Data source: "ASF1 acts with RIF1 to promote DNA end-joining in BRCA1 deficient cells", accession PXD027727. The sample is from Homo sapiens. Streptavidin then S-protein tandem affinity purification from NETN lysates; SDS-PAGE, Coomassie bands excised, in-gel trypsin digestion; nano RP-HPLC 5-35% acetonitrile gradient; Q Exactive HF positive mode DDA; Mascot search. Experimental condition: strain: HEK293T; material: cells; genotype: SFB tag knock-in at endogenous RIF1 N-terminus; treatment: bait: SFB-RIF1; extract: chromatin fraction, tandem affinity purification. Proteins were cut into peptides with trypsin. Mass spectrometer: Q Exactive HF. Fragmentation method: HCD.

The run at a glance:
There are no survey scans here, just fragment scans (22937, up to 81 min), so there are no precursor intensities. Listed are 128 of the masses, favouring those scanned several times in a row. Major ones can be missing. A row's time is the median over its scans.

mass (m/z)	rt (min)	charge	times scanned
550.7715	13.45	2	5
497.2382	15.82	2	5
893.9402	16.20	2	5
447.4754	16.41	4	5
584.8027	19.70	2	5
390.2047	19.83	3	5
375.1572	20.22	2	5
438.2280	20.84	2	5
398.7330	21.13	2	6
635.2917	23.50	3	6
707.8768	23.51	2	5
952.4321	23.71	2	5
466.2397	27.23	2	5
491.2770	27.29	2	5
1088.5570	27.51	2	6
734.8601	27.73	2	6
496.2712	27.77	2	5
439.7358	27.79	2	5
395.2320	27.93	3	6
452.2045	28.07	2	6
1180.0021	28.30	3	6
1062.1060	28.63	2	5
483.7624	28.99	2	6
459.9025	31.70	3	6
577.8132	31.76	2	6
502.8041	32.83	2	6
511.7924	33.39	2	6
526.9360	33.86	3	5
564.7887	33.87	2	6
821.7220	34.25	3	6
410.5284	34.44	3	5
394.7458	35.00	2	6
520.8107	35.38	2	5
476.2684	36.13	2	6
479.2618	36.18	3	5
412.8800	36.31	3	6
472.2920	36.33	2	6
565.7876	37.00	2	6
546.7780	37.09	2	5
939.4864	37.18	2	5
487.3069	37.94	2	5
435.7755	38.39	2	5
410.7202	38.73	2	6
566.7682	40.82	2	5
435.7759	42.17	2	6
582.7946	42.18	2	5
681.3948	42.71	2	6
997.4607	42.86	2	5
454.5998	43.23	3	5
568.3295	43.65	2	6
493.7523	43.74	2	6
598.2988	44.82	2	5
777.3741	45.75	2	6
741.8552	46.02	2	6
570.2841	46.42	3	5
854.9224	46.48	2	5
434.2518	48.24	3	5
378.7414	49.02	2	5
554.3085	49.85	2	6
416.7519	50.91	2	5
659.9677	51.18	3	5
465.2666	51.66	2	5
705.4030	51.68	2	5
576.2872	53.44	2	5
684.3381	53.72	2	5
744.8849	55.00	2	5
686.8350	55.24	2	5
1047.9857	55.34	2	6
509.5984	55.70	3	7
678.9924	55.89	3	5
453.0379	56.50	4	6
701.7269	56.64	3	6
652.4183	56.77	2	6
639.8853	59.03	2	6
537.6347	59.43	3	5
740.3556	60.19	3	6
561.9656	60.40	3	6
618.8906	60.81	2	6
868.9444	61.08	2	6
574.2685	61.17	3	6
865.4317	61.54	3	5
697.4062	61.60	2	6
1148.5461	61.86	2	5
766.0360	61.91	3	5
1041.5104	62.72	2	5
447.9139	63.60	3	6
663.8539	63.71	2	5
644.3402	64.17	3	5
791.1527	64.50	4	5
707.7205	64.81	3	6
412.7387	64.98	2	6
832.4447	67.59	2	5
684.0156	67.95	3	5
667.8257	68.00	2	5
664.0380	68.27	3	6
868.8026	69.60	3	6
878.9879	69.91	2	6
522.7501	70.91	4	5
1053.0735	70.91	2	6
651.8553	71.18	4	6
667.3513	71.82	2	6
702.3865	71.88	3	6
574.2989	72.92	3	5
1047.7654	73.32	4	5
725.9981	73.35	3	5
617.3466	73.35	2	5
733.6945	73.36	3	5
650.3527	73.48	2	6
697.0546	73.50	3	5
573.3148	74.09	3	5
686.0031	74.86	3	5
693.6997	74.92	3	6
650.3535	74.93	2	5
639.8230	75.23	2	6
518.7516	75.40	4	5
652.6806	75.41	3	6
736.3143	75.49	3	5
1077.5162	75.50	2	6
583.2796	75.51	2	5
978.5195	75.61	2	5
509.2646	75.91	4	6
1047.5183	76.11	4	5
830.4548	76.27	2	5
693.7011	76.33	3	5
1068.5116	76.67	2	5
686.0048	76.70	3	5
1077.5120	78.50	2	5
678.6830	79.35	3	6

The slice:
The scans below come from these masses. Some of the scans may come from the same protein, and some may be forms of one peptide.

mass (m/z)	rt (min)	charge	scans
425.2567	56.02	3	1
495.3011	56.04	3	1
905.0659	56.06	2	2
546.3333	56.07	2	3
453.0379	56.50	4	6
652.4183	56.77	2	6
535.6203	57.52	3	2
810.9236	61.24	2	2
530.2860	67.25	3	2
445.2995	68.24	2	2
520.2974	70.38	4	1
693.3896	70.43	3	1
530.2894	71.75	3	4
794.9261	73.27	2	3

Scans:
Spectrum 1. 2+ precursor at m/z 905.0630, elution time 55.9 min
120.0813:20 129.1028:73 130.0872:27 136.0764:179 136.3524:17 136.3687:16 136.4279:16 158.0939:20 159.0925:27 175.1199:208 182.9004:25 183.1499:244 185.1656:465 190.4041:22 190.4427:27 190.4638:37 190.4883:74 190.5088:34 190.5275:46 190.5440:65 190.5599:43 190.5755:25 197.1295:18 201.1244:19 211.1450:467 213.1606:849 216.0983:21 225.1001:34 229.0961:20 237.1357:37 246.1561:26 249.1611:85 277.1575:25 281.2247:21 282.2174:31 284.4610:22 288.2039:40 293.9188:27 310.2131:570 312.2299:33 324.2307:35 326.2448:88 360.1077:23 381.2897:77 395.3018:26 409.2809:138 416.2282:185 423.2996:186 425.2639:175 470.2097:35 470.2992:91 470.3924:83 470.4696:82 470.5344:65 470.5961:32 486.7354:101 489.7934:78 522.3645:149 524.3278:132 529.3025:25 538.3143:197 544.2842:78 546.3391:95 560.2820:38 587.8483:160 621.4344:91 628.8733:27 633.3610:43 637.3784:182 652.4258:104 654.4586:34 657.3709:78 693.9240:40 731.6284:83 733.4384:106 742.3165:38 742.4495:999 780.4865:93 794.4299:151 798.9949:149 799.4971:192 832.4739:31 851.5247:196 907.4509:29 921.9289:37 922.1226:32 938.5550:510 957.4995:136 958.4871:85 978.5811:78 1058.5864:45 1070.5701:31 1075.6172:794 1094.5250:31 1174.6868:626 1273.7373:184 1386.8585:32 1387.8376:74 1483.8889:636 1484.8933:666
Ions assigned: 175.1199 y1 +R, 288.2039 y2 +L, 425.2639 y3 +H, 524.3278 y4 +V, 652.4258 y5 +K, 780.4865 y6 +Q, 851.5247 y7 +A, 938.5550 y8 +S, 1075.6172 y9 +H, 538.3143 y9²⁺, 1174.6868 y10 +V, 587.8483 y10²⁺, 637.3784 y11²⁺ +V, 693.9240 y12²⁺ +L, 1483.8889 y13 +P, 742.4495 y13²⁺, 798.9949 y14²⁺ +I, 213.1606 b2 +LV, 326.2448 b3 +I, 423.2996 b4 +P, 158.0939 y1-NH3, 1058.5864 y9-NH3, 529.3025 y9-H2O²⁺, 628.8733 y11-NH3²⁺, 733.4384 y13-H2O²⁺, 185.1656 a2, 395.3018 a4, 183.1499 internal IP-CO, 211.1450 internal IP, 225.1001 internal HS, 237.1357 internal VH, 310.2131 internal VIP, 312.2299 internal LVV, 324.2307 internal IPL, 409.2809 internal PLVV, 546.3391 internal PLVVH, 799.4971 y14²⁺ M+1, 1484.8933 y13 M+1
First choice: LVIPLVVHSAQKVHLR
Posterior probability: 99%

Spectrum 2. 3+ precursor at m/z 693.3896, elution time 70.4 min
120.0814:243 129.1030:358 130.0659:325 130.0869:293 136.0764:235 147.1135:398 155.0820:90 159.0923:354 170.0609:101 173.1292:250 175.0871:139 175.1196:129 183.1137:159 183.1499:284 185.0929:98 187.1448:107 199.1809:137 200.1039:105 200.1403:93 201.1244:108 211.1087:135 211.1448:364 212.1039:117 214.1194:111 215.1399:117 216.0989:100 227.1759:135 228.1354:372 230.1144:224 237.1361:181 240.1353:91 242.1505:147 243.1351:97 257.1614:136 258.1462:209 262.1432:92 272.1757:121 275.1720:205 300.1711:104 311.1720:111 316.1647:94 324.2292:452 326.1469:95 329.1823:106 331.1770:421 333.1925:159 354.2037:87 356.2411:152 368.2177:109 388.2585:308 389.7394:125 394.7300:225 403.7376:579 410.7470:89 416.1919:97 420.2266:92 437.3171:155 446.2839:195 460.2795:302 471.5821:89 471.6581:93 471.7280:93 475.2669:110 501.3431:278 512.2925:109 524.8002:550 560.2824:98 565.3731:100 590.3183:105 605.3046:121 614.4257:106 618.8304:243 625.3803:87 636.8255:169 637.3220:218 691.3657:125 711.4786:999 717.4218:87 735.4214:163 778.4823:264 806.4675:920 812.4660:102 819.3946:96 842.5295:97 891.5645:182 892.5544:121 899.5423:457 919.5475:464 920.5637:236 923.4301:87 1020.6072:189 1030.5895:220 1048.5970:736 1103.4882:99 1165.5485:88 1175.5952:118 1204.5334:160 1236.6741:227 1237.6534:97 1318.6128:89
Ions assigned: 147.1135 y1 +K, 275.1720 y2 +Q, 388.2585 y3 +L, 501.3431 y4 +L, 614.4257 y5 +L, 711.4786 y6 +P, 356.2411 y6²⁺, 842.5295 y7 +M, 899.5423 y8 +G, 1030.5895 y9 +M, 237.1361 b2 +VH, 735.4214 b7, 368.2177 b7²⁺, 806.4675 b8 +A, 403.7376 b8²⁺, 919.5475 b9 +L, 460.2795 b9²⁺, 1048.5970 b10 +E, 524.8002 b10²⁺, 590.3183 b11²⁺ +M, 1236.6741 b12 +G, 618.8304 b12²⁺, 129.1030 y1-H2O, 130.0869 y1-NH3, 257.1614 y2-H2O, 258.1462 y2-NH3, 717.4218 b7-H2O, 394.7300 b8-H2O²⁺, 183.1499 internal PL-CO, 199.1809 internal LL-CO, 211.1448 internal PL, 212.1039 internal GAT-H2O, 215.1399 internal LE-CO, 227.1759 internal LL, 230.1144 internal GAT, 242.1505 internal LQ, 243.1351 internal LE, 324.2292 internal PLL, 437.3171 internal PLLL, 565.3731 internal PLLLQ
First choice: VHLRGATALEMGMPLLLQK
Posterior probability: 90%

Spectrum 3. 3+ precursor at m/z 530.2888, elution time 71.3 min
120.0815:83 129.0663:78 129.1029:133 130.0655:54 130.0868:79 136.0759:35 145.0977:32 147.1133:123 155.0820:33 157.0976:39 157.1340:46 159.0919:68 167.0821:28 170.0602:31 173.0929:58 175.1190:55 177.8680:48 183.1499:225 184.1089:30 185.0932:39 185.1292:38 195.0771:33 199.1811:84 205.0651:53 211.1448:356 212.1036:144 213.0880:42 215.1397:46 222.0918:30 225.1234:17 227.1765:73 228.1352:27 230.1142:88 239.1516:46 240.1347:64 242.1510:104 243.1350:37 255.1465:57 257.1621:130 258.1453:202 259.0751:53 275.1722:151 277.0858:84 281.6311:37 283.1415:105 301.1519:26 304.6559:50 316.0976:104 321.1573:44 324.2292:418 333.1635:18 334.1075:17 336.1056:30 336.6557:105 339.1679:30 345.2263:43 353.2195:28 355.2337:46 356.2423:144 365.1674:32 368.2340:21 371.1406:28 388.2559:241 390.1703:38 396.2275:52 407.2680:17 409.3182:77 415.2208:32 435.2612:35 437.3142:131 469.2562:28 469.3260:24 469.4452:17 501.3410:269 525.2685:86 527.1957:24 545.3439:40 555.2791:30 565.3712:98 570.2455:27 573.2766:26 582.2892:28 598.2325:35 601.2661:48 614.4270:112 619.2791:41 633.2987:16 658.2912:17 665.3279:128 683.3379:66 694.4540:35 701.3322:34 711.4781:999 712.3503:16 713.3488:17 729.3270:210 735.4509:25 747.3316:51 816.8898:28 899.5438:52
Relative to scan 2, this peptide measures about 489.30 Da lighter. Shared peaks include scan 2's y1, y2, y3, y4, y5, y6, y6²⁺ and y8.
Ions assigned: 147.1133 y1 +K, 275.1722 y2 +Q, 388.2559 y3 +L, 501.3410 y4 +L, 614.4270 y5 +L, 711.4781 y6 +P, 356.2423 y6²⁺, 899.5438 y8 +GM, 129.0663 b2 +GA, 230.1142 b3 +T, 301.1519 b4 +A, 747.3316 b8, 129.1029 y1-H2O, 130.0868 y1-NH3, 257.1621 y2-H2O, 258.1453 y2-NH3, 694.4540 y6-NH3, 212.1036 b3-H2O, 283.1415 b4-H2O, 396.2275 b5-H2O, 525.2685 b6-H2O, 683.3379 b8-CH4SO, 729.3270 b8-H2O, 145.0977 internal AT-CO, 155.0820 internal AT-H2O, 157.1340 internal AL-CO, 173.0929 internal AT, 183.1499 internal PL-CO, 185.1292 internal AL, 199.1811 internal LL-CO, 205.0651 internal M[Oxidation]G, 211.1448 internal PL, 215.1397 internal LE-CO, 225.1234 internal LE-H2O, 227.1765 internal LL, 242.1510 internal LQ, 243.1350 internal LE, 259.0751 internal EM[Oxidation]-H2O, 277.0858 internal EM[Oxidation], 316.0976 internal EM[Oxidation]G-H2O, 324.2292 internal PLL, 334.1075 internal EM[Oxidation]G, 336.1056 internal M[Oxidation]GM, 355.2337 internal LLQ, 390.1703 internal LEM[Oxidation], 415.2208 internal TALE, 437.3142 internal PLLL, 565.3712 internal PLLLQ
First choice: GATALEM[Oxidation]GMPLLLQK
Posterior probability: 99%

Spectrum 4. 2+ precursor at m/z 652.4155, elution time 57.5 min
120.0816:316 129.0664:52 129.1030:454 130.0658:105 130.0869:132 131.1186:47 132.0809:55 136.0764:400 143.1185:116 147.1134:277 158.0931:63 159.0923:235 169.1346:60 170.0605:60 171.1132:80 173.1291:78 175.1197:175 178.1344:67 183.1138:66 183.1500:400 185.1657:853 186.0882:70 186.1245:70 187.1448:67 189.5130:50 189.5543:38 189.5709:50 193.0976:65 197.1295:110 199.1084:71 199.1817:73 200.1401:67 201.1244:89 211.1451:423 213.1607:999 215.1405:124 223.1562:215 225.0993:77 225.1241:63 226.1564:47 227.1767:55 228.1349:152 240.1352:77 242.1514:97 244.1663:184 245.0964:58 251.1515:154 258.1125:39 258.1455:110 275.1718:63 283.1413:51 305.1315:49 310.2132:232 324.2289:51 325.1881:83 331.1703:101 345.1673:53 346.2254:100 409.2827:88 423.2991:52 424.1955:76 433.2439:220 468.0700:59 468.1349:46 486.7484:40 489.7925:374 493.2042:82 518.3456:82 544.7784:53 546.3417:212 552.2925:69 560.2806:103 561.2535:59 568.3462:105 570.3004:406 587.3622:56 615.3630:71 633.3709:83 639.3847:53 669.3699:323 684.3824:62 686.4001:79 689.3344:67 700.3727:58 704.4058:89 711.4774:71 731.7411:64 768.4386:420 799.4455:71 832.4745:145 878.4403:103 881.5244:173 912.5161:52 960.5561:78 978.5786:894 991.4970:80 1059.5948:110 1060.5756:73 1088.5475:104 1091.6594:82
Against scan 1, this peptide measures about 505.30 Da lighter. Shared peaks include scan 1's b2 and b4. Shifted by that mass, divided by the ion's charge: that scan's y13 to 978.5786 (y9 here), y13²⁺ to 489.7925 (y9²⁺ here).
Ions assigned: 147.1134 y1 +K, 275.1718 y2 +Q, 433.2439 y4 +SA, 570.3004 y5 +H, 669.3699 y6 +V, 768.4386 y7 +V, 881.5244 y8 +L, 978.5786 y9 +P, 489.7925 y9²⁺, 1091.6594 y10 +I, 213.1607 b2 +LV, 423.2991 b4 +IP, 129.1030 y1-H2O, 130.0869 y1-NH3, 258.1455 y2-NH3, 552.2925 y5-H2O, 185.1657 a2, 183.1500 internal IP-CO, 211.1451 internal IP, 225.0993 internal HS, 310.2132 internal VIP, 324.2289 internal IPL, 409.2827 internal PLVV, 424.1955 internal HSAQ, 546.3417 internal PLVVH, 633.3709 internal PLVVHS
First choice: LVIPLVVHSAQK
Posterior probability: 90%

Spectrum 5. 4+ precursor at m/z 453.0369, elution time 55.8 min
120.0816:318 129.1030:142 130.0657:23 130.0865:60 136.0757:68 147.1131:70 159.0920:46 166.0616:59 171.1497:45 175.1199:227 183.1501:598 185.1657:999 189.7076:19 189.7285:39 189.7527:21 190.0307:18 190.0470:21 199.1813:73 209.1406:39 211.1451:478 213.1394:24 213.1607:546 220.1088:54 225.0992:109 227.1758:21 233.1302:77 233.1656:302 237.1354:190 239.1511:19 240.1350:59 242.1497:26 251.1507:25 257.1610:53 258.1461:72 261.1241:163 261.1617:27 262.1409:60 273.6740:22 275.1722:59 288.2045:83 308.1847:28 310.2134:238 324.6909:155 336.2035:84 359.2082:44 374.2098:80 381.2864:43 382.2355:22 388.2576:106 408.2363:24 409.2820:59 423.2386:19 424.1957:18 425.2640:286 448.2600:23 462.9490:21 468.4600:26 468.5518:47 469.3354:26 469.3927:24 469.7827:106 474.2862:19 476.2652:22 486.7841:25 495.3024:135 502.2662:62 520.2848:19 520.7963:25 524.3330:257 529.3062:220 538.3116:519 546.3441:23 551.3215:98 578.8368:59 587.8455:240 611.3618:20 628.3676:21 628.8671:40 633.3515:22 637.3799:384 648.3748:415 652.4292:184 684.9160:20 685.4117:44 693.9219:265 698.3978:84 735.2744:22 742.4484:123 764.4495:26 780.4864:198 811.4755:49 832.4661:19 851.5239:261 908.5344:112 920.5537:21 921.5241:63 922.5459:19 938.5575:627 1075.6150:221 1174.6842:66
Same neutral mass as scan 1, at another charge and at about the same time. Recurring here: scan 1's y8, y9, y9²⁺, y10, y10²⁺, y11²⁺, y12²⁺ and y13²⁺.
Ions assigned: 175.1199 y1 +R, 288.2045 y2 +L, 425.2640 y3 +H, 524.3330 y4 +V, 652.4292 y5 +K, 780.4864 y6 +Q, 851.5239 y7 +A, 938.5575 y8 +S, 469.7827 y8²⁺, 1075.6150 y9 +H, 538.3116 y9²⁺, 359.2082 y9³⁺, 1174.6842 y10 +V, 587.8455 y10²⁺, 637.3799 y11²⁺ +V, 693.9219 y12²⁺ +L, 462.9490 y12³⁺, 742.4484 y13²⁺ +P, 495.3024 y13³⁺, 213.1607 b2 +LV, 408.2363 y3-NH3, 382.2355 y6-NH3²⁺, 920.5537 y8-H2O, 921.5241 y8-NH3, 529.3062 y9-H2O²⁺, 578.8368 y10-H2O²⁺, 628.8671 y11-NH3²⁺, 684.9160 y12-H2O²⁺, 685.4117 y12-NH3²⁺, 185.1657 a2, 183.1501 internal IP-CO, 209.1406 internal VH-CO, 211.1451 internal IP, 225.0992 internal HS, 237.1354 internal VH, 251.1507 internal HL, 257.1610 internal QK, 310.2134 internal VIP, 336.2035 internal VVH, 409.2820 internal PLVV, 423.2386 internal VVHS, 424.1957 internal HSAQ, 546.3441 internal PLVVH
First choice: LVIPLVVHSAQKVHLR
Posterior probability: 99%

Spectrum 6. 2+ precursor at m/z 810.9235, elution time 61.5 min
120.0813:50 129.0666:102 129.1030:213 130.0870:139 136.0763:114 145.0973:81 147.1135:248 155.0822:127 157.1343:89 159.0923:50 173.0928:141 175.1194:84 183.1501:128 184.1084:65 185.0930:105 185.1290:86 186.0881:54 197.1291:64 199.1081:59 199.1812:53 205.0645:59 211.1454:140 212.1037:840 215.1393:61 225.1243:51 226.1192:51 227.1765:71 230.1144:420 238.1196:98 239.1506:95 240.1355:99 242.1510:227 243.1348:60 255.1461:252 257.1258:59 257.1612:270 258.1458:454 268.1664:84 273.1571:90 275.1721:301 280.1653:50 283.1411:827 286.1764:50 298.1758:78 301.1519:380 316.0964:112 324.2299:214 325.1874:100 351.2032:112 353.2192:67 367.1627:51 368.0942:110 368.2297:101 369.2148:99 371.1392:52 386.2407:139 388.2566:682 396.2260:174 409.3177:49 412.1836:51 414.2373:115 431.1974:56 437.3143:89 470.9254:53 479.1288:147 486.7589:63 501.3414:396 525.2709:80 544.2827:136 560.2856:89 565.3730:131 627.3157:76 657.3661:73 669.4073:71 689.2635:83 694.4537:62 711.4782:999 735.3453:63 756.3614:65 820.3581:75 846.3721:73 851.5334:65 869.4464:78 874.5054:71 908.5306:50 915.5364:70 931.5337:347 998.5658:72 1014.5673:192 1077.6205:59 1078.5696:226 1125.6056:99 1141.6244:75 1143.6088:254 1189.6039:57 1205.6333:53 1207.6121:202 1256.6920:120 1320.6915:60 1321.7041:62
Against scan 3, the neutral mass is about 31.99 Da heavier. The peaks in common include that scan's b2, b3, b4, y1, y2, y3, y4 and y6. Shifted by that mass: scan 3's y8 to 931.5337.
Ions assigned: 147.1135 y1 +K, 275.1721 y2 +Q, 388.2566 y3 +L, 501.3414 y4 +L, 711.4782 y6 +PL, 874.5054 y7 +M[Dioxidation], 931.5337 y8 +G, 1078.5696 y9 +M[Oxidation], 1207.6121 y10 +E, 1320.6915 y11 +L, 129.0666 b2 +GA, 230.1144 b3 +T, 301.1519 b4 +A, 414.2373 b5 +L, 129.1030 y1-H2O, 130.0870 y1-NH3, 257.1612 y2-H2O, 258.1458 y2-NH3, 694.4537 y6-NH3, 1014.5673 y9-CH4SO, 1143.6088 y10-CH4SO, 1189.6039 y10-H2O, 1256.6920 y11-CH4SO, 212.1037 b3-H2O, 283.1411 b4-H2O, 396.2260 b5-H2O, 525.2709 b6-H2O, 846.3721 b9-CH4SO, 273.1571 a4, 386.2407 a5, 145.0973 internal AT-CO, 155.0822 internal AT-H2O, 157.1343 internal AL-CO, 173.0928 internal AT, 183.1501 internal PL-CO, 185.1290 internal AL, 199.1812 internal LL-CO, 205.0645 internal M[Oxidation]G, 211.1454 internal PL, 215.1393 internal LE-CO, 225.1243 internal LE-H2O, 227.1765 internal LL, 242.1510 internal LQ, 243.1348 internal LE, 268.1664 internal TAL-H2O, 286.1764 internal TAL, 324.2299 internal PLL, 368.0942 internal M[Oxidation]GM[Dioxidation], 431.1974 internal GM[Dioxidation]PL, 437.3143 internal PLLL, 565.3730 internal PLLLQ, 1321.7041 y11 M+1
First choice: GATALEM[Oxidation]GM[Dioxidation]PLLLQK
Posterior probability: 90%

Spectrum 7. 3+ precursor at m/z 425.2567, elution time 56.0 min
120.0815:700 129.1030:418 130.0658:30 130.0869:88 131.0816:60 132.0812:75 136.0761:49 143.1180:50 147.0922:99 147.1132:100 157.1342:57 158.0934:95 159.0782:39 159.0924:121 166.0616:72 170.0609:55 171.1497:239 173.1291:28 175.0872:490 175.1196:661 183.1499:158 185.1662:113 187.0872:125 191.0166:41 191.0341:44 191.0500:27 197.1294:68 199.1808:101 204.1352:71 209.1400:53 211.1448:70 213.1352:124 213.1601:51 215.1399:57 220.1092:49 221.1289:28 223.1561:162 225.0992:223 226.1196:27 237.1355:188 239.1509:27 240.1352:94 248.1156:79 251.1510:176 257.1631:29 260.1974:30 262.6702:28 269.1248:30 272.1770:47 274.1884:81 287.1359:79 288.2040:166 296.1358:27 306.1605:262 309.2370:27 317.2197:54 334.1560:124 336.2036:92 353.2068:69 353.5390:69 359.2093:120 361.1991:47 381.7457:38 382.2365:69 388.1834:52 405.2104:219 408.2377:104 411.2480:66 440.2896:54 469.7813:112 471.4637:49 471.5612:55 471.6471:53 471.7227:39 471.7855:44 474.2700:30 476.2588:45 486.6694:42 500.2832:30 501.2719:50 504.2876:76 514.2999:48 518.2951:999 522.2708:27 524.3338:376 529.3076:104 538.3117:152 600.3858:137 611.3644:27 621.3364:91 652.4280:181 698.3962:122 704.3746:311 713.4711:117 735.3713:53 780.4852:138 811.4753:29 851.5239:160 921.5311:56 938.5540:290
Compared with scan 1, the neutral mass is about 535.36 Da lighter. Recurring here: that scan's y1, y2, y4, y5, y6, y7, y8 and y9²⁺.
Ions assigned: 175.1196 y1 +R, 288.2040 y2 +L, 213.1352 y3²⁺ +H, 524.3338 y4 +V, 262.6702 y4²⁺, 652.4280 y5 +K, 780.4852 y6 +Q, 851.5239 y7 +A, 938.5540 y8 +S, 469.7813 y8²⁺, 538.3117 y9²⁺ +H, 359.2093 y9³⁺, 336.2036 b3 +VVH, 158.0934 y1-NH3, 408.2377 y3-NH3, 382.2365 y6-NH3²⁺, 921.5311 y8-NH3, 529.3076 y9-H2O²⁺, 476.2588 b5-H2O, 171.1497 a2, 269.1248 internal SAQ-H2O, 287.1359 internal SAQ, 296.1358 internal HSA
First choice: VVHSAQKVHLR
Posterior probability: 99%

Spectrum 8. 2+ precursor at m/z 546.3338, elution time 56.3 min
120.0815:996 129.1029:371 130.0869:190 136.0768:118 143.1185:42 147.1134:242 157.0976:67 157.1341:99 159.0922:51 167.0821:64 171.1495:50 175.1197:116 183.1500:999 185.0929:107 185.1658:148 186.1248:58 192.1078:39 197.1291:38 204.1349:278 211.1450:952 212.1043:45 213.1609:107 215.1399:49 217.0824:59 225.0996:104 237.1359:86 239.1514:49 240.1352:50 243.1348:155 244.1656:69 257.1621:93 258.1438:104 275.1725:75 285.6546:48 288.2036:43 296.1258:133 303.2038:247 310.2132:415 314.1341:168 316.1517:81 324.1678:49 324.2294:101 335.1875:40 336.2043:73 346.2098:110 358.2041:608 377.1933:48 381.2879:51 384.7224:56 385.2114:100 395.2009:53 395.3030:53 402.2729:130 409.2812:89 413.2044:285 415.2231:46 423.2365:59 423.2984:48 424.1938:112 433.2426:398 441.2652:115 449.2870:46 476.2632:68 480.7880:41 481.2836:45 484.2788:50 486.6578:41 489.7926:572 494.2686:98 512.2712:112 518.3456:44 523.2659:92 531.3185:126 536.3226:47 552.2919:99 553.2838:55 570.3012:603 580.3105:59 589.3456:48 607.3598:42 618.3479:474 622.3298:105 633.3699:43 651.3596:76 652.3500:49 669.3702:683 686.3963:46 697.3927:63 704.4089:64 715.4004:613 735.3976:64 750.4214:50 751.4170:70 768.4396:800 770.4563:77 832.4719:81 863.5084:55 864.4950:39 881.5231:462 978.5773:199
Against scan 4, the neutral mass is about 212.16 Da lighter. Recurring here: that scan's y2, y4, y5, y6, y7, y8, y9 and y9²⁺.
Ions assigned: 147.1134 y1 +K, 275.1725 y2 +Q, 346.2098 y3 +A, 433.2426 y4 +S, 570.3012 y5 +H, 285.6546 y5²⁺, 669.3702 y6 +V, 335.1875 y6²⁺, 768.4396 y7 +V, 384.7224 y7²⁺, 881.5231 y8 +L, 441.2652 y8²⁺, 978.5773 y9 +P, 489.7926 y9²⁺, 211.1450 b2 +IP, 324.2294 b3 +L, 423.2984 b4 +V, 129.1029 y1-H2O, 130.0869 y1-NH3, 257.1621 y2-H2O, 258.1438 y2-NH3, 552.2919 y5-H2O, 651.3596 y6-H2O, 652.3500 y6-NH3, 750.4214 y7-H2O, 751.4170 y7-NH3, 863.5084 y8-H2O, 864.4950 y8-NH3, 480.7880 y9-H2O²⁺, 481.2836 y9-NH3²⁺, 183.1500 a2, 395.3030 a4, 185.1658 internal LV-CO, 213.1609 internal LV, 225.0996 internal HS, 237.1359 internal VH, 310.2132 internal PLV, 324.1678 internal VHS, 336.2043 internal VVH, 409.2812 internal PLVV, 423.2365 internal VVHS, 424.1938 internal HSAQ, 449.2870 internal LVVH, 633.3699 internal PLVVHS
First choice: IPLVVHSAQK
Posterior probability: 99%

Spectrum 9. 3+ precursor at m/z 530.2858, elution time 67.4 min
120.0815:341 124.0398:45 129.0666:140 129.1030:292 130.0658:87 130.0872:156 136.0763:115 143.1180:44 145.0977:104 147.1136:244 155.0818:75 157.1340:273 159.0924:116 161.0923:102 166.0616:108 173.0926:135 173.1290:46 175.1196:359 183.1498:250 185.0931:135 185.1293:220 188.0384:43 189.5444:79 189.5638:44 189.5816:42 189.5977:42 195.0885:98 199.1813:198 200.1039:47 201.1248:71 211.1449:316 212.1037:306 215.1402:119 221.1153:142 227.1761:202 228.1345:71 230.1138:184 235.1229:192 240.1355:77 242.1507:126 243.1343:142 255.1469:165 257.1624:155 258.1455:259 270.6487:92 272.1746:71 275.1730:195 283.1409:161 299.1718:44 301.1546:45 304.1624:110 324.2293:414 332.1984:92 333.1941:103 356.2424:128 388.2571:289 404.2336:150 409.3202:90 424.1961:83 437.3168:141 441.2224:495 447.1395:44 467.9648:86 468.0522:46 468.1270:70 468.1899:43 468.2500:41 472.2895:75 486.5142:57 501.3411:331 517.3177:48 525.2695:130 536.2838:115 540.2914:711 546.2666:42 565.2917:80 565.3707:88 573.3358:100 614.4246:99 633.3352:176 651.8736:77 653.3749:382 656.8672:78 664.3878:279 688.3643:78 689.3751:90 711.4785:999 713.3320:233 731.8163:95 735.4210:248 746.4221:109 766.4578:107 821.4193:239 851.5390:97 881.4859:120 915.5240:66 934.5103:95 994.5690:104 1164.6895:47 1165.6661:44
The same precursor as scan 3, but 4 min earlier. A modification may sit on another residue here, which would move the fragments between the two sites. The peaks in common include that scan's b4, y1, y2, y3, y4, y5, y6 and y6²⁺.
Ions assigned: 147.1136 y1 +K, 275.1730 y2 +Q, 388.2571 y3 +L, 501.3411 y4 +L, 614.4246 y5 +L, 711.4785 y6 +P, 356.2424 y6²⁺, 915.5240 y8 +GM[Oxidation], 129.0666 b2 +GA, 230.1138 b3 +T, 301.1546 b4 +A, 129.1030 y1-H2O, 130.0872 y1-NH3, 257.1624 y2-H2O, 258.1455 y2-NH3, 851.5390 y8-CH4SO, 212.1037 b3-H2O, 283.1409 b4-H2O, 525.2695 b6-H2O, 713.3320 b8-H2O, 324.2293 internal PLL, 437.3168 internal PLLL, 565.3707 internal PLLLQ
First choice: GATALEMGM[Oxidation]PLLLQK
Posterior probability: 90%
Could also be: GATALEM[Oxidation]GMPLLLQK, 10%
Localization is not certain.

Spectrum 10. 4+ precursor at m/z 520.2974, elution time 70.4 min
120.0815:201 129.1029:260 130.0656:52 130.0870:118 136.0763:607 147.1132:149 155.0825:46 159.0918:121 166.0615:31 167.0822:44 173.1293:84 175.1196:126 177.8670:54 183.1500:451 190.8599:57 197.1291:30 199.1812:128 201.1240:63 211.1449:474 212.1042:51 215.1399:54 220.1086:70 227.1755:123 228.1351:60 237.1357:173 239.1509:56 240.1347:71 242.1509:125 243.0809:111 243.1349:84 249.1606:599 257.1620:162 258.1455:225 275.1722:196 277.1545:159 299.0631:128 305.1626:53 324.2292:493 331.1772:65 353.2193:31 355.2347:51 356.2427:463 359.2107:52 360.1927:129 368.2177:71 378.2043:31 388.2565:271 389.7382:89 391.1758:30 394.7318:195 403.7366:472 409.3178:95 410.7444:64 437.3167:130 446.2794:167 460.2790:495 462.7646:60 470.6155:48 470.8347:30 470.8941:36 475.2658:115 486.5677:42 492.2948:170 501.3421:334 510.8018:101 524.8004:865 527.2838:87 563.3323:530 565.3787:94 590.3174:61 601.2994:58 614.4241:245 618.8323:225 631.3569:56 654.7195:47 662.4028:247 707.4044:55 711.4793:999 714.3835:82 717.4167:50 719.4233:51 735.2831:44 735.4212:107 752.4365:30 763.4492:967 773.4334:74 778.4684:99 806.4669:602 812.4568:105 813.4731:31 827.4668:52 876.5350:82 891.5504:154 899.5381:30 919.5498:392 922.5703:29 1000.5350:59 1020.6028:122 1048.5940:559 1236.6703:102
Same neutral mass as scan 2, at another charge and at about the same time. Shared peaks include that scan's y1, y2, y3, y4, y5, y6, y6²⁺ and y8.
Ions assigned: 147.1132 y1 +K, 275.1722 y2 +Q, 388.2565 y3 +L, 501.3421 y4 +L, 614.4241 y5 +L, 711.4793 y6 +P, 356.2427 y6²⁺, 899.5381 y8 +GM, 237.1357 b2 +VH, 735.4212 b7, 368.2177 b7²⁺, 806.4669 b8 +A, 403.7366 b8²⁺, 919.5498 b9 +L, 460.2790 b9²⁺, 1048.5940 b10 +E, 524.8004 b10²⁺, 590.3174 b11²⁺ +M, 618.8323 b12²⁺ +G, 129.1029 y1-H2O, 130.0870 y1-NH3, 257.1620 y2-H2O, 258.1455 y2-NH3, 714.3835 y13-NH3²⁺, 717.4167 b7-H2O, 359.2107 b7-H2O²⁺, 394.7318 b8-H2O²⁺, 778.4684 a8, 891.5504 a9, 1020.6028 a10, 199.1812 internal LL-CO, 215.1399 internal LE-CO, 227.1755 internal LL, 242.1509 internal LQ, 243.1349 internal LE, 355.2347 internal LLQ
First choice: VHLRGATALEMGMPLLLQK
Posterior probability: 99%
Probable second peptide in the scan: LPLISGFYK [z=2] - 211.1449 b2, 324.2292 b3, 437.3167 b4, 601.2994 y5, 827.4668 y7

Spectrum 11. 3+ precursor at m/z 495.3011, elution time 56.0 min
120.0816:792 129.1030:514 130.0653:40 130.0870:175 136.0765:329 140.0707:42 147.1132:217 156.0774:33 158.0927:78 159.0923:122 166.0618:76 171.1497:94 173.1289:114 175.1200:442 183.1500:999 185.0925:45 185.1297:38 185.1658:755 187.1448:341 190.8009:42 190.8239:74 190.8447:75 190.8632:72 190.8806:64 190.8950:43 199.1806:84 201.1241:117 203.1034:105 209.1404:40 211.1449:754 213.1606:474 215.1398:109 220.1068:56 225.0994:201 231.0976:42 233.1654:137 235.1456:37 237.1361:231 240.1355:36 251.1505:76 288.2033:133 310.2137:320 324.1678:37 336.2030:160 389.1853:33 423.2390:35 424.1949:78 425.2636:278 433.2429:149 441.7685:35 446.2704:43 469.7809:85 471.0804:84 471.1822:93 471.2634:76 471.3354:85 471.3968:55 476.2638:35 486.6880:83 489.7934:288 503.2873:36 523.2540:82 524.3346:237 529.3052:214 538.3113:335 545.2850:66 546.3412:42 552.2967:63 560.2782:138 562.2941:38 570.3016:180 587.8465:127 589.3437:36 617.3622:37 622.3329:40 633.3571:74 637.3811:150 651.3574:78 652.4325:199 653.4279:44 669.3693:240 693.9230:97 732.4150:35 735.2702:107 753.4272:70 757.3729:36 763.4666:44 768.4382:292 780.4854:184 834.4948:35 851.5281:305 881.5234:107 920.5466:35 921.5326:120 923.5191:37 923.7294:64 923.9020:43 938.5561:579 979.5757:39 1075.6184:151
Against scan 7, this peptide measures about 210.13 Da heavier. Recurring here: that scan's y2, y4, y5, y6, y7, y8, y8²⁺ and y9²⁺. Moved by the same mass: that scan's b3 to 546.3412 (b5 here).
Ions assigned: 175.1200 y1 +R, 288.2033 y2 +L, 425.2636 y3 +H, 524.3346 y4 +V, 652.4325 y5 +K, 780.4854 y6 +Q, 851.5281 y7 +A, 938.5561 y8 +S, 469.7809 y8²⁺, 1075.6184 y9 +H, 538.3113 y9²⁺, 587.8465 y10²⁺ +V, 637.3811 y11²⁺ +V, 693.9230 y12²⁺ +L, 211.1449 b2 +PL, 310.2137 b3 +V, 546.3412 b5 +VH, 158.0927 y1-NH3, 763.4666 y6-NH3, 834.4948 y7-NH3, 920.5466 y8-H2O, 921.5326 y8-NH3, 529.3052 y9-H2O²⁺, 183.1500 a2, 324.1678 internal VHS, 336.2030 internal VVH, 423.2390 internal VVHS, 424.1949 internal HSAQ
First choice: PLVVHSAQKVHLR
Posterior probability: 99%

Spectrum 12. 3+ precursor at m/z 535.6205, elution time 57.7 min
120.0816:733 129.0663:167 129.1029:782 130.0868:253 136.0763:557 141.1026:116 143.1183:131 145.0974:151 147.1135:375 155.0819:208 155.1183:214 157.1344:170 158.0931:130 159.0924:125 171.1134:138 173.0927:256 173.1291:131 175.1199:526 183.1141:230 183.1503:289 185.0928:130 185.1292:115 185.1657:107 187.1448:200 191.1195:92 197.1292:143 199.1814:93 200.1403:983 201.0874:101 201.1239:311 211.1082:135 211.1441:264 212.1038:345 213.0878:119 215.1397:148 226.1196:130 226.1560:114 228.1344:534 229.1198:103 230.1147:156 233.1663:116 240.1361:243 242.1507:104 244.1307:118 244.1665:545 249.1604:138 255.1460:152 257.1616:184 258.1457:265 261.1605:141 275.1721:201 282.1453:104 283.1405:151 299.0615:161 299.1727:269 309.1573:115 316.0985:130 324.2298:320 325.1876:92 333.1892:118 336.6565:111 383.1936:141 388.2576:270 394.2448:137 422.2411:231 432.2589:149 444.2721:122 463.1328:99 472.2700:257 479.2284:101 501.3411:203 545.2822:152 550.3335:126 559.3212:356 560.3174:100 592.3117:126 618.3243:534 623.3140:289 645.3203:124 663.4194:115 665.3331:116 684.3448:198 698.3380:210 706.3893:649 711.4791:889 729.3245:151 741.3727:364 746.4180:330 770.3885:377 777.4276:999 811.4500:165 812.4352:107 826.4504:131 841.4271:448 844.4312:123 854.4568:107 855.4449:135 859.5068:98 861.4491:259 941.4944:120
Relative to scan 3, the neutral mass is about 16.00 Da heavier. Recurring here: that scan's b2, b3, y1, y2, y3, y4 and y6.
Ions assigned: 147.1135 y1 +K, 275.1721 y2 +Q, 388.2576 y3 +L, 501.3411 y4 +L, 711.4791 y6 +PL, 129.0663 b2 +GA, 230.1147 b3 +T, 129.1029 y1-H2O, 130.0868 y1-NH3, 257.1616 y2-H2O, 258.1457 y2-NH3, 212.1038 b3-H2O, 283.1405 b4-H2O, 729.3245 b8-H2O
First choice: GATALEM[Oxidation]GM[Oxidation]PLLLQK
Posterior probability: 90%
Probable second peptide in the scan: ARPFPDGLAEDIDKGEVSAR [z=4] - 175.1199 y1, 333.1892 y3, 432.2589 y4, 472.2700 b4, 618.3243 y6, 684.3448 b6, 741.3727 b7, 746.4180 y7, 854.4568 b8, 861.4491 y8

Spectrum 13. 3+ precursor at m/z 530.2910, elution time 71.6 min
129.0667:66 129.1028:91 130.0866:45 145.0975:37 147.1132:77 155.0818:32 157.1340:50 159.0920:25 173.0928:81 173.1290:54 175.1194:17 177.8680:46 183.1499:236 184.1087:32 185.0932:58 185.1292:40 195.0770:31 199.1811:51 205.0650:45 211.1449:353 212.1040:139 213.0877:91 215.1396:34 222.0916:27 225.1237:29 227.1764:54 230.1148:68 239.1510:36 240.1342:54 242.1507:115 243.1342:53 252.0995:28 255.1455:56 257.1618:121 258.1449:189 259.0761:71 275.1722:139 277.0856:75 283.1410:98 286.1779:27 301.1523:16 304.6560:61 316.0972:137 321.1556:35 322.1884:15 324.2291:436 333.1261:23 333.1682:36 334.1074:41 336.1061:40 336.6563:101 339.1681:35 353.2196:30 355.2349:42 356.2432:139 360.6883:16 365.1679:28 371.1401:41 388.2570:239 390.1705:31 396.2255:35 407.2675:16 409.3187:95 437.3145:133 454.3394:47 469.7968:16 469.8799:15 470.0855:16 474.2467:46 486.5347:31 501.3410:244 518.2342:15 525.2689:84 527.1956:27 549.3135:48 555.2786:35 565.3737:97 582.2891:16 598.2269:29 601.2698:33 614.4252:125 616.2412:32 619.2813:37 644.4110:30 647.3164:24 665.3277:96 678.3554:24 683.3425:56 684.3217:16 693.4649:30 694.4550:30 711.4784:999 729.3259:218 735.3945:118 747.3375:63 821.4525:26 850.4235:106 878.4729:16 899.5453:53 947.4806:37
Same precursor as scan 3 and at about the same time. The peaks in common include scan 3's y1, y2, y3, y4, y5, y6, y6²⁺ and y8.
Ions assigned: 147.1132 y1 +K, 275.1722 y2 +Q, 388.2570 y3 +L, 501.3410 y4 +L, 614.4252 y5 +L, 711.4784 y6 +P, 356.2432 y6²⁺, 899.5453 y8 +GM, 129.0667 b2 +GA, 230.1148 b3 +T, 301.1523 b4 +A, 747.3375 b8, 129.1028 y1-H2O, 130.0866 y1-NH3, 257.1618 y2-H2O, 258.1449 y2-NH3, 694.4550 y6-NH3, 212.1040 b3-H2O, 283.1410 b4-H2O, 396.2255 b5-H2O, 525.2689 b6-H2O, 683.3425 b8-CH4SO, 729.3259 b8-H2O, 286.1779 internal TAL, 316.0972 internal EM[Oxidation]G-H2O, 324.2291 internal PLL, 334.1074 internal EM[Oxidation]G, 336.1061 internal M[Oxidation]GM, 355.2349 internal LLQ, 390.1705 internal LEM[Oxidation], 437.3145 internal PLLL, 565.3737 internal PLLLQ
First choice: GATALEM[Oxidation]GMPLLLQK
Posterior probability: 99%

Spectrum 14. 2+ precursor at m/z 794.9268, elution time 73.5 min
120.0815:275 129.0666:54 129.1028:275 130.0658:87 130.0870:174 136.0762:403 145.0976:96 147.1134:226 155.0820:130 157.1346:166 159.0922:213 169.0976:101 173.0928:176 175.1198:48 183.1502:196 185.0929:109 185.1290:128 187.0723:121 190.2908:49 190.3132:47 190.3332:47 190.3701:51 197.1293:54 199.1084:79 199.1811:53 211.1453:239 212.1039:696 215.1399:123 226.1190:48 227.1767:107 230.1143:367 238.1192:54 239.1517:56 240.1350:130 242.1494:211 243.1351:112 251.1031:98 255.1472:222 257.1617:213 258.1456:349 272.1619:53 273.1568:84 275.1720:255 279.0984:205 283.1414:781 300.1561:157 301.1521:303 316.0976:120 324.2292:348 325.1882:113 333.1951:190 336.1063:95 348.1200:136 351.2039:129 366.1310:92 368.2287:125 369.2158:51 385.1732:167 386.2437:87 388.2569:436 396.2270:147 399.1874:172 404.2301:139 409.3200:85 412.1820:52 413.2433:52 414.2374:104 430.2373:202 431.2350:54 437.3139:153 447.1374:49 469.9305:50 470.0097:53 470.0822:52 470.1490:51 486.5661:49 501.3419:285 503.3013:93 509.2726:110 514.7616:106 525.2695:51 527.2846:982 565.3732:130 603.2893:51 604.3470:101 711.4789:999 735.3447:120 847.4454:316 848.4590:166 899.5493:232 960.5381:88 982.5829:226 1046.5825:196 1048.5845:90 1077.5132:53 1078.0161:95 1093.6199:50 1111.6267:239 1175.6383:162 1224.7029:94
Same neutral mass as scan 9, in a different charge state, but 6 min later. A modification may sit on another residue here, which would move the fragments between the two sites. The peaks in common include that scan's b2, b3, b4, y1, y2, y3, y4 and y6.
Ions assigned: 147.1134 y1 +K, 275.1720 y2 +Q, 388.2569 y3 +L, 501.3419 y4 +L, 711.4789 y6 +PL, 899.5493 y8 +GM, 1046.5825 y9 +M[Oxidation], 129.0666 b2 +GA, 230.1143 b3 +T, 301.1521 b4 +A, 414.2374 b5 +L, 129.1028 y1-H2O, 130.0870 y1-NH3, 257.1617 y2-H2O, 258.1456 y2-NH3, 982.5829 y9-CH4SO, 1111.6267 y10-CH4SO, 1224.7029 y11-CH4SO, 212.1039 b3-H2O, 283.1414 b4-H2O, 396.2270 b5-H2O, 525.2695 b6-H2O, 273.1568 a4, 386.2437 a5, 324.2292 internal PLL, 336.1063 internal M[Oxidation]GM, 437.3139 internal PLLL, 565.3732 internal PLLLQ
First choice: GATALEM[Oxidation]GMPLLLQK
Posterior probability: 98%

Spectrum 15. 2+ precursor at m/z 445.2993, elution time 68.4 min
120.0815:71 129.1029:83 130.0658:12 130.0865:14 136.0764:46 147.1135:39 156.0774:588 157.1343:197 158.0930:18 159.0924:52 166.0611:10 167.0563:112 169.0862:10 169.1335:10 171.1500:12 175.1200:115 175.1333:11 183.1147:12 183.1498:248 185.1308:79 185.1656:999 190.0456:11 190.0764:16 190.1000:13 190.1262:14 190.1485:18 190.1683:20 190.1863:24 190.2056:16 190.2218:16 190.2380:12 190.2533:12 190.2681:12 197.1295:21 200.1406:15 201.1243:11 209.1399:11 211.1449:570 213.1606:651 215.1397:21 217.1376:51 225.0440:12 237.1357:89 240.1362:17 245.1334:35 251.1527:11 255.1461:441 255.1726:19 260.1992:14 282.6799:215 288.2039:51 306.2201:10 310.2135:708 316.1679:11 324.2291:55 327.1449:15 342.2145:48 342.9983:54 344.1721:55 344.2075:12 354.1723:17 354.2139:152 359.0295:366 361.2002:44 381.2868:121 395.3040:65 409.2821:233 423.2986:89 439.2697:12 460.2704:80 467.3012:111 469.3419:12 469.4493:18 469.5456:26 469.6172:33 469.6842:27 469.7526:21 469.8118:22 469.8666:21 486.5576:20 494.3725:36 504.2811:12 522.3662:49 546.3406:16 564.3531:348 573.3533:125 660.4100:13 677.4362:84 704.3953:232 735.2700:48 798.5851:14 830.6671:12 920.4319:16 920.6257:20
Against scan 4, this peptide measures about 414.23 Da lighter. The peaks in common include scan 4's b2 and b4. Moved by the same mass, divided by the ion's charge: that scan's y7 to 354.2139 (y3 here), y8 to 467.3012 (y4 here), y9 to 564.3531 (y5 here), y9²⁺ to 282.6799 (y5²⁺ here), y10 to 677.4362 (y6 here).
Ions assigned: 156.0774 y1 +H, 255.1461 y2 +V, 354.2139 y3 +V, 467.3012 y4 +L, 564.3531 y5 +P, 282.6799 y5²⁺, 677.4362 y6 +I, 213.1606 b2 +LV, 423.2986 b4 +IP, 237.1357 y2-H2O, 185.1656 a2, 395.3040 a4, 183.1498 internal IP-CO, 211.1449 internal IP, 310.2135 internal VIP, 324.2291 internal IPL, 409.2821 internal PLVV
First choice: LVIPLVVH
Posterior probability: 99%

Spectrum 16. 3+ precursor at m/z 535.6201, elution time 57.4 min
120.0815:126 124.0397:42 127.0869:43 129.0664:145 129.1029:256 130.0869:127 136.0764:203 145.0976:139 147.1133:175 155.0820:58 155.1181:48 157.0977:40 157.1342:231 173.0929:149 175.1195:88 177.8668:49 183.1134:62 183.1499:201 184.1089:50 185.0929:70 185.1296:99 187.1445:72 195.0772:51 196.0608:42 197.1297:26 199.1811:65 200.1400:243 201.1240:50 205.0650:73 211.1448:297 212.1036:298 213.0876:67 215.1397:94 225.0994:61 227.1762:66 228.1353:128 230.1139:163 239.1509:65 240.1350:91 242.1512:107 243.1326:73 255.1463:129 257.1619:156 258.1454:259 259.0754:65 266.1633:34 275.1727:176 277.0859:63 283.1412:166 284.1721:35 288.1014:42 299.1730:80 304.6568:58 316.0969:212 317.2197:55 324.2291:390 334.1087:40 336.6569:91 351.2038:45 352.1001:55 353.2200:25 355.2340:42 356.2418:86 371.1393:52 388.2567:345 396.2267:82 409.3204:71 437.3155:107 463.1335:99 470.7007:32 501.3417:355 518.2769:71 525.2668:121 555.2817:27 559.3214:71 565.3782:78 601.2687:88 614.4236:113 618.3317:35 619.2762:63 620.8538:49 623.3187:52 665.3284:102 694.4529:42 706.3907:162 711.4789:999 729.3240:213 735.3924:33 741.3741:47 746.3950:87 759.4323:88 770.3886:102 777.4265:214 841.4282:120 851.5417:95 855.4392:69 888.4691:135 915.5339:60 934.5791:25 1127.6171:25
The same precursor as scan 12 and at about the same time. Shared peaks include scan 12's b2, b3, y1, y2, y3, y4 and y6.
Ions assigned: 147.1133 y1 +K, 275.1727 y2 +Q, 388.2567 y3 +L, 501.3417 y4 +L, 614.4236 y5 +L, 711.4789 y6 +P, 356.2418 y6²⁺, 915.5339 y8 +GM[Oxidation], 129.0664 b2 +GA, 230.1139 b3 +T, 129.1029 y1-H2O, 130.0869 y1-NH3, 257.1619 y2-H2O, 258.1454 y2-NH3, 694.4529 y6-NH3, 851.5417 y8-CH4SO, 1127.6171 y10-CH4SO, 212.1036 b3-H2O, 283.1412 b4-H2O, 396.2267 b5-H2O, 525.2668 b6-H2O, 729.3240 b8-H2O, 316.0969 internal EM[Oxidation]G-H2O, 324.2291 internal PLL, 334.1087 internal EM[Oxidation]G, 352.1001 internal M[Oxidation]GM[Oxidation], 355.2340 internal LLQ, 437.3155 internal PLLL
First choice: GATALEM[Oxidation]GM[Oxidation]PLLLQK
Posterior probability: 99%

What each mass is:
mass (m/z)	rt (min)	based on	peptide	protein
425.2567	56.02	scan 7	VVHSAQKVHLR	RIF1
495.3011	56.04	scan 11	PLVVHSAQKVHLR	RIF1
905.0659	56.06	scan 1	LVIPLVVHSAQKVHLR	RIF1
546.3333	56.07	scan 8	IPLVVHSAQK	RIF1
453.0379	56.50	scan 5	LVIPLVVHSAQKVHLR	RIF1
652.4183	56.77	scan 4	LVIPLVVHSAQK	RIF1
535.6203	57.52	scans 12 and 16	GATALEM[Oxidation]GM[Oxidation]PLLLQK	RIF1
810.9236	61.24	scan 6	GATALEM[Oxidation]GM[Dioxidation]PLLLQK	RIF1
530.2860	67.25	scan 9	GATALEMGM[Oxidation]PLLLQK (site uncertain)	RIF1
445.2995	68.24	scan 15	LVIPLVVH	RIF1
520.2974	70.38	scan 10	VHLRGATALEMGMPLLLQK	RIF1
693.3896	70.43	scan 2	VHLRGATALEMGMPLLLQK	RIF1
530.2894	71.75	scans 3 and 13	GATALEM[Oxidation]GMPLLLQK	RIF1
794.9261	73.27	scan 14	GATALEM[Oxidation]GMPLLLQK	RIF1

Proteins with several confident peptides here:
- Scans 1, 2, 3, 4, 5, 6, 7, 8, 9, 10, 11, 12, 13, 14, 15 and 16: 8 peptides of Telomere-associated protein RIF1 (RIF1, Q5UIP0). These scans cover residues 187-217 of its 2472 residues.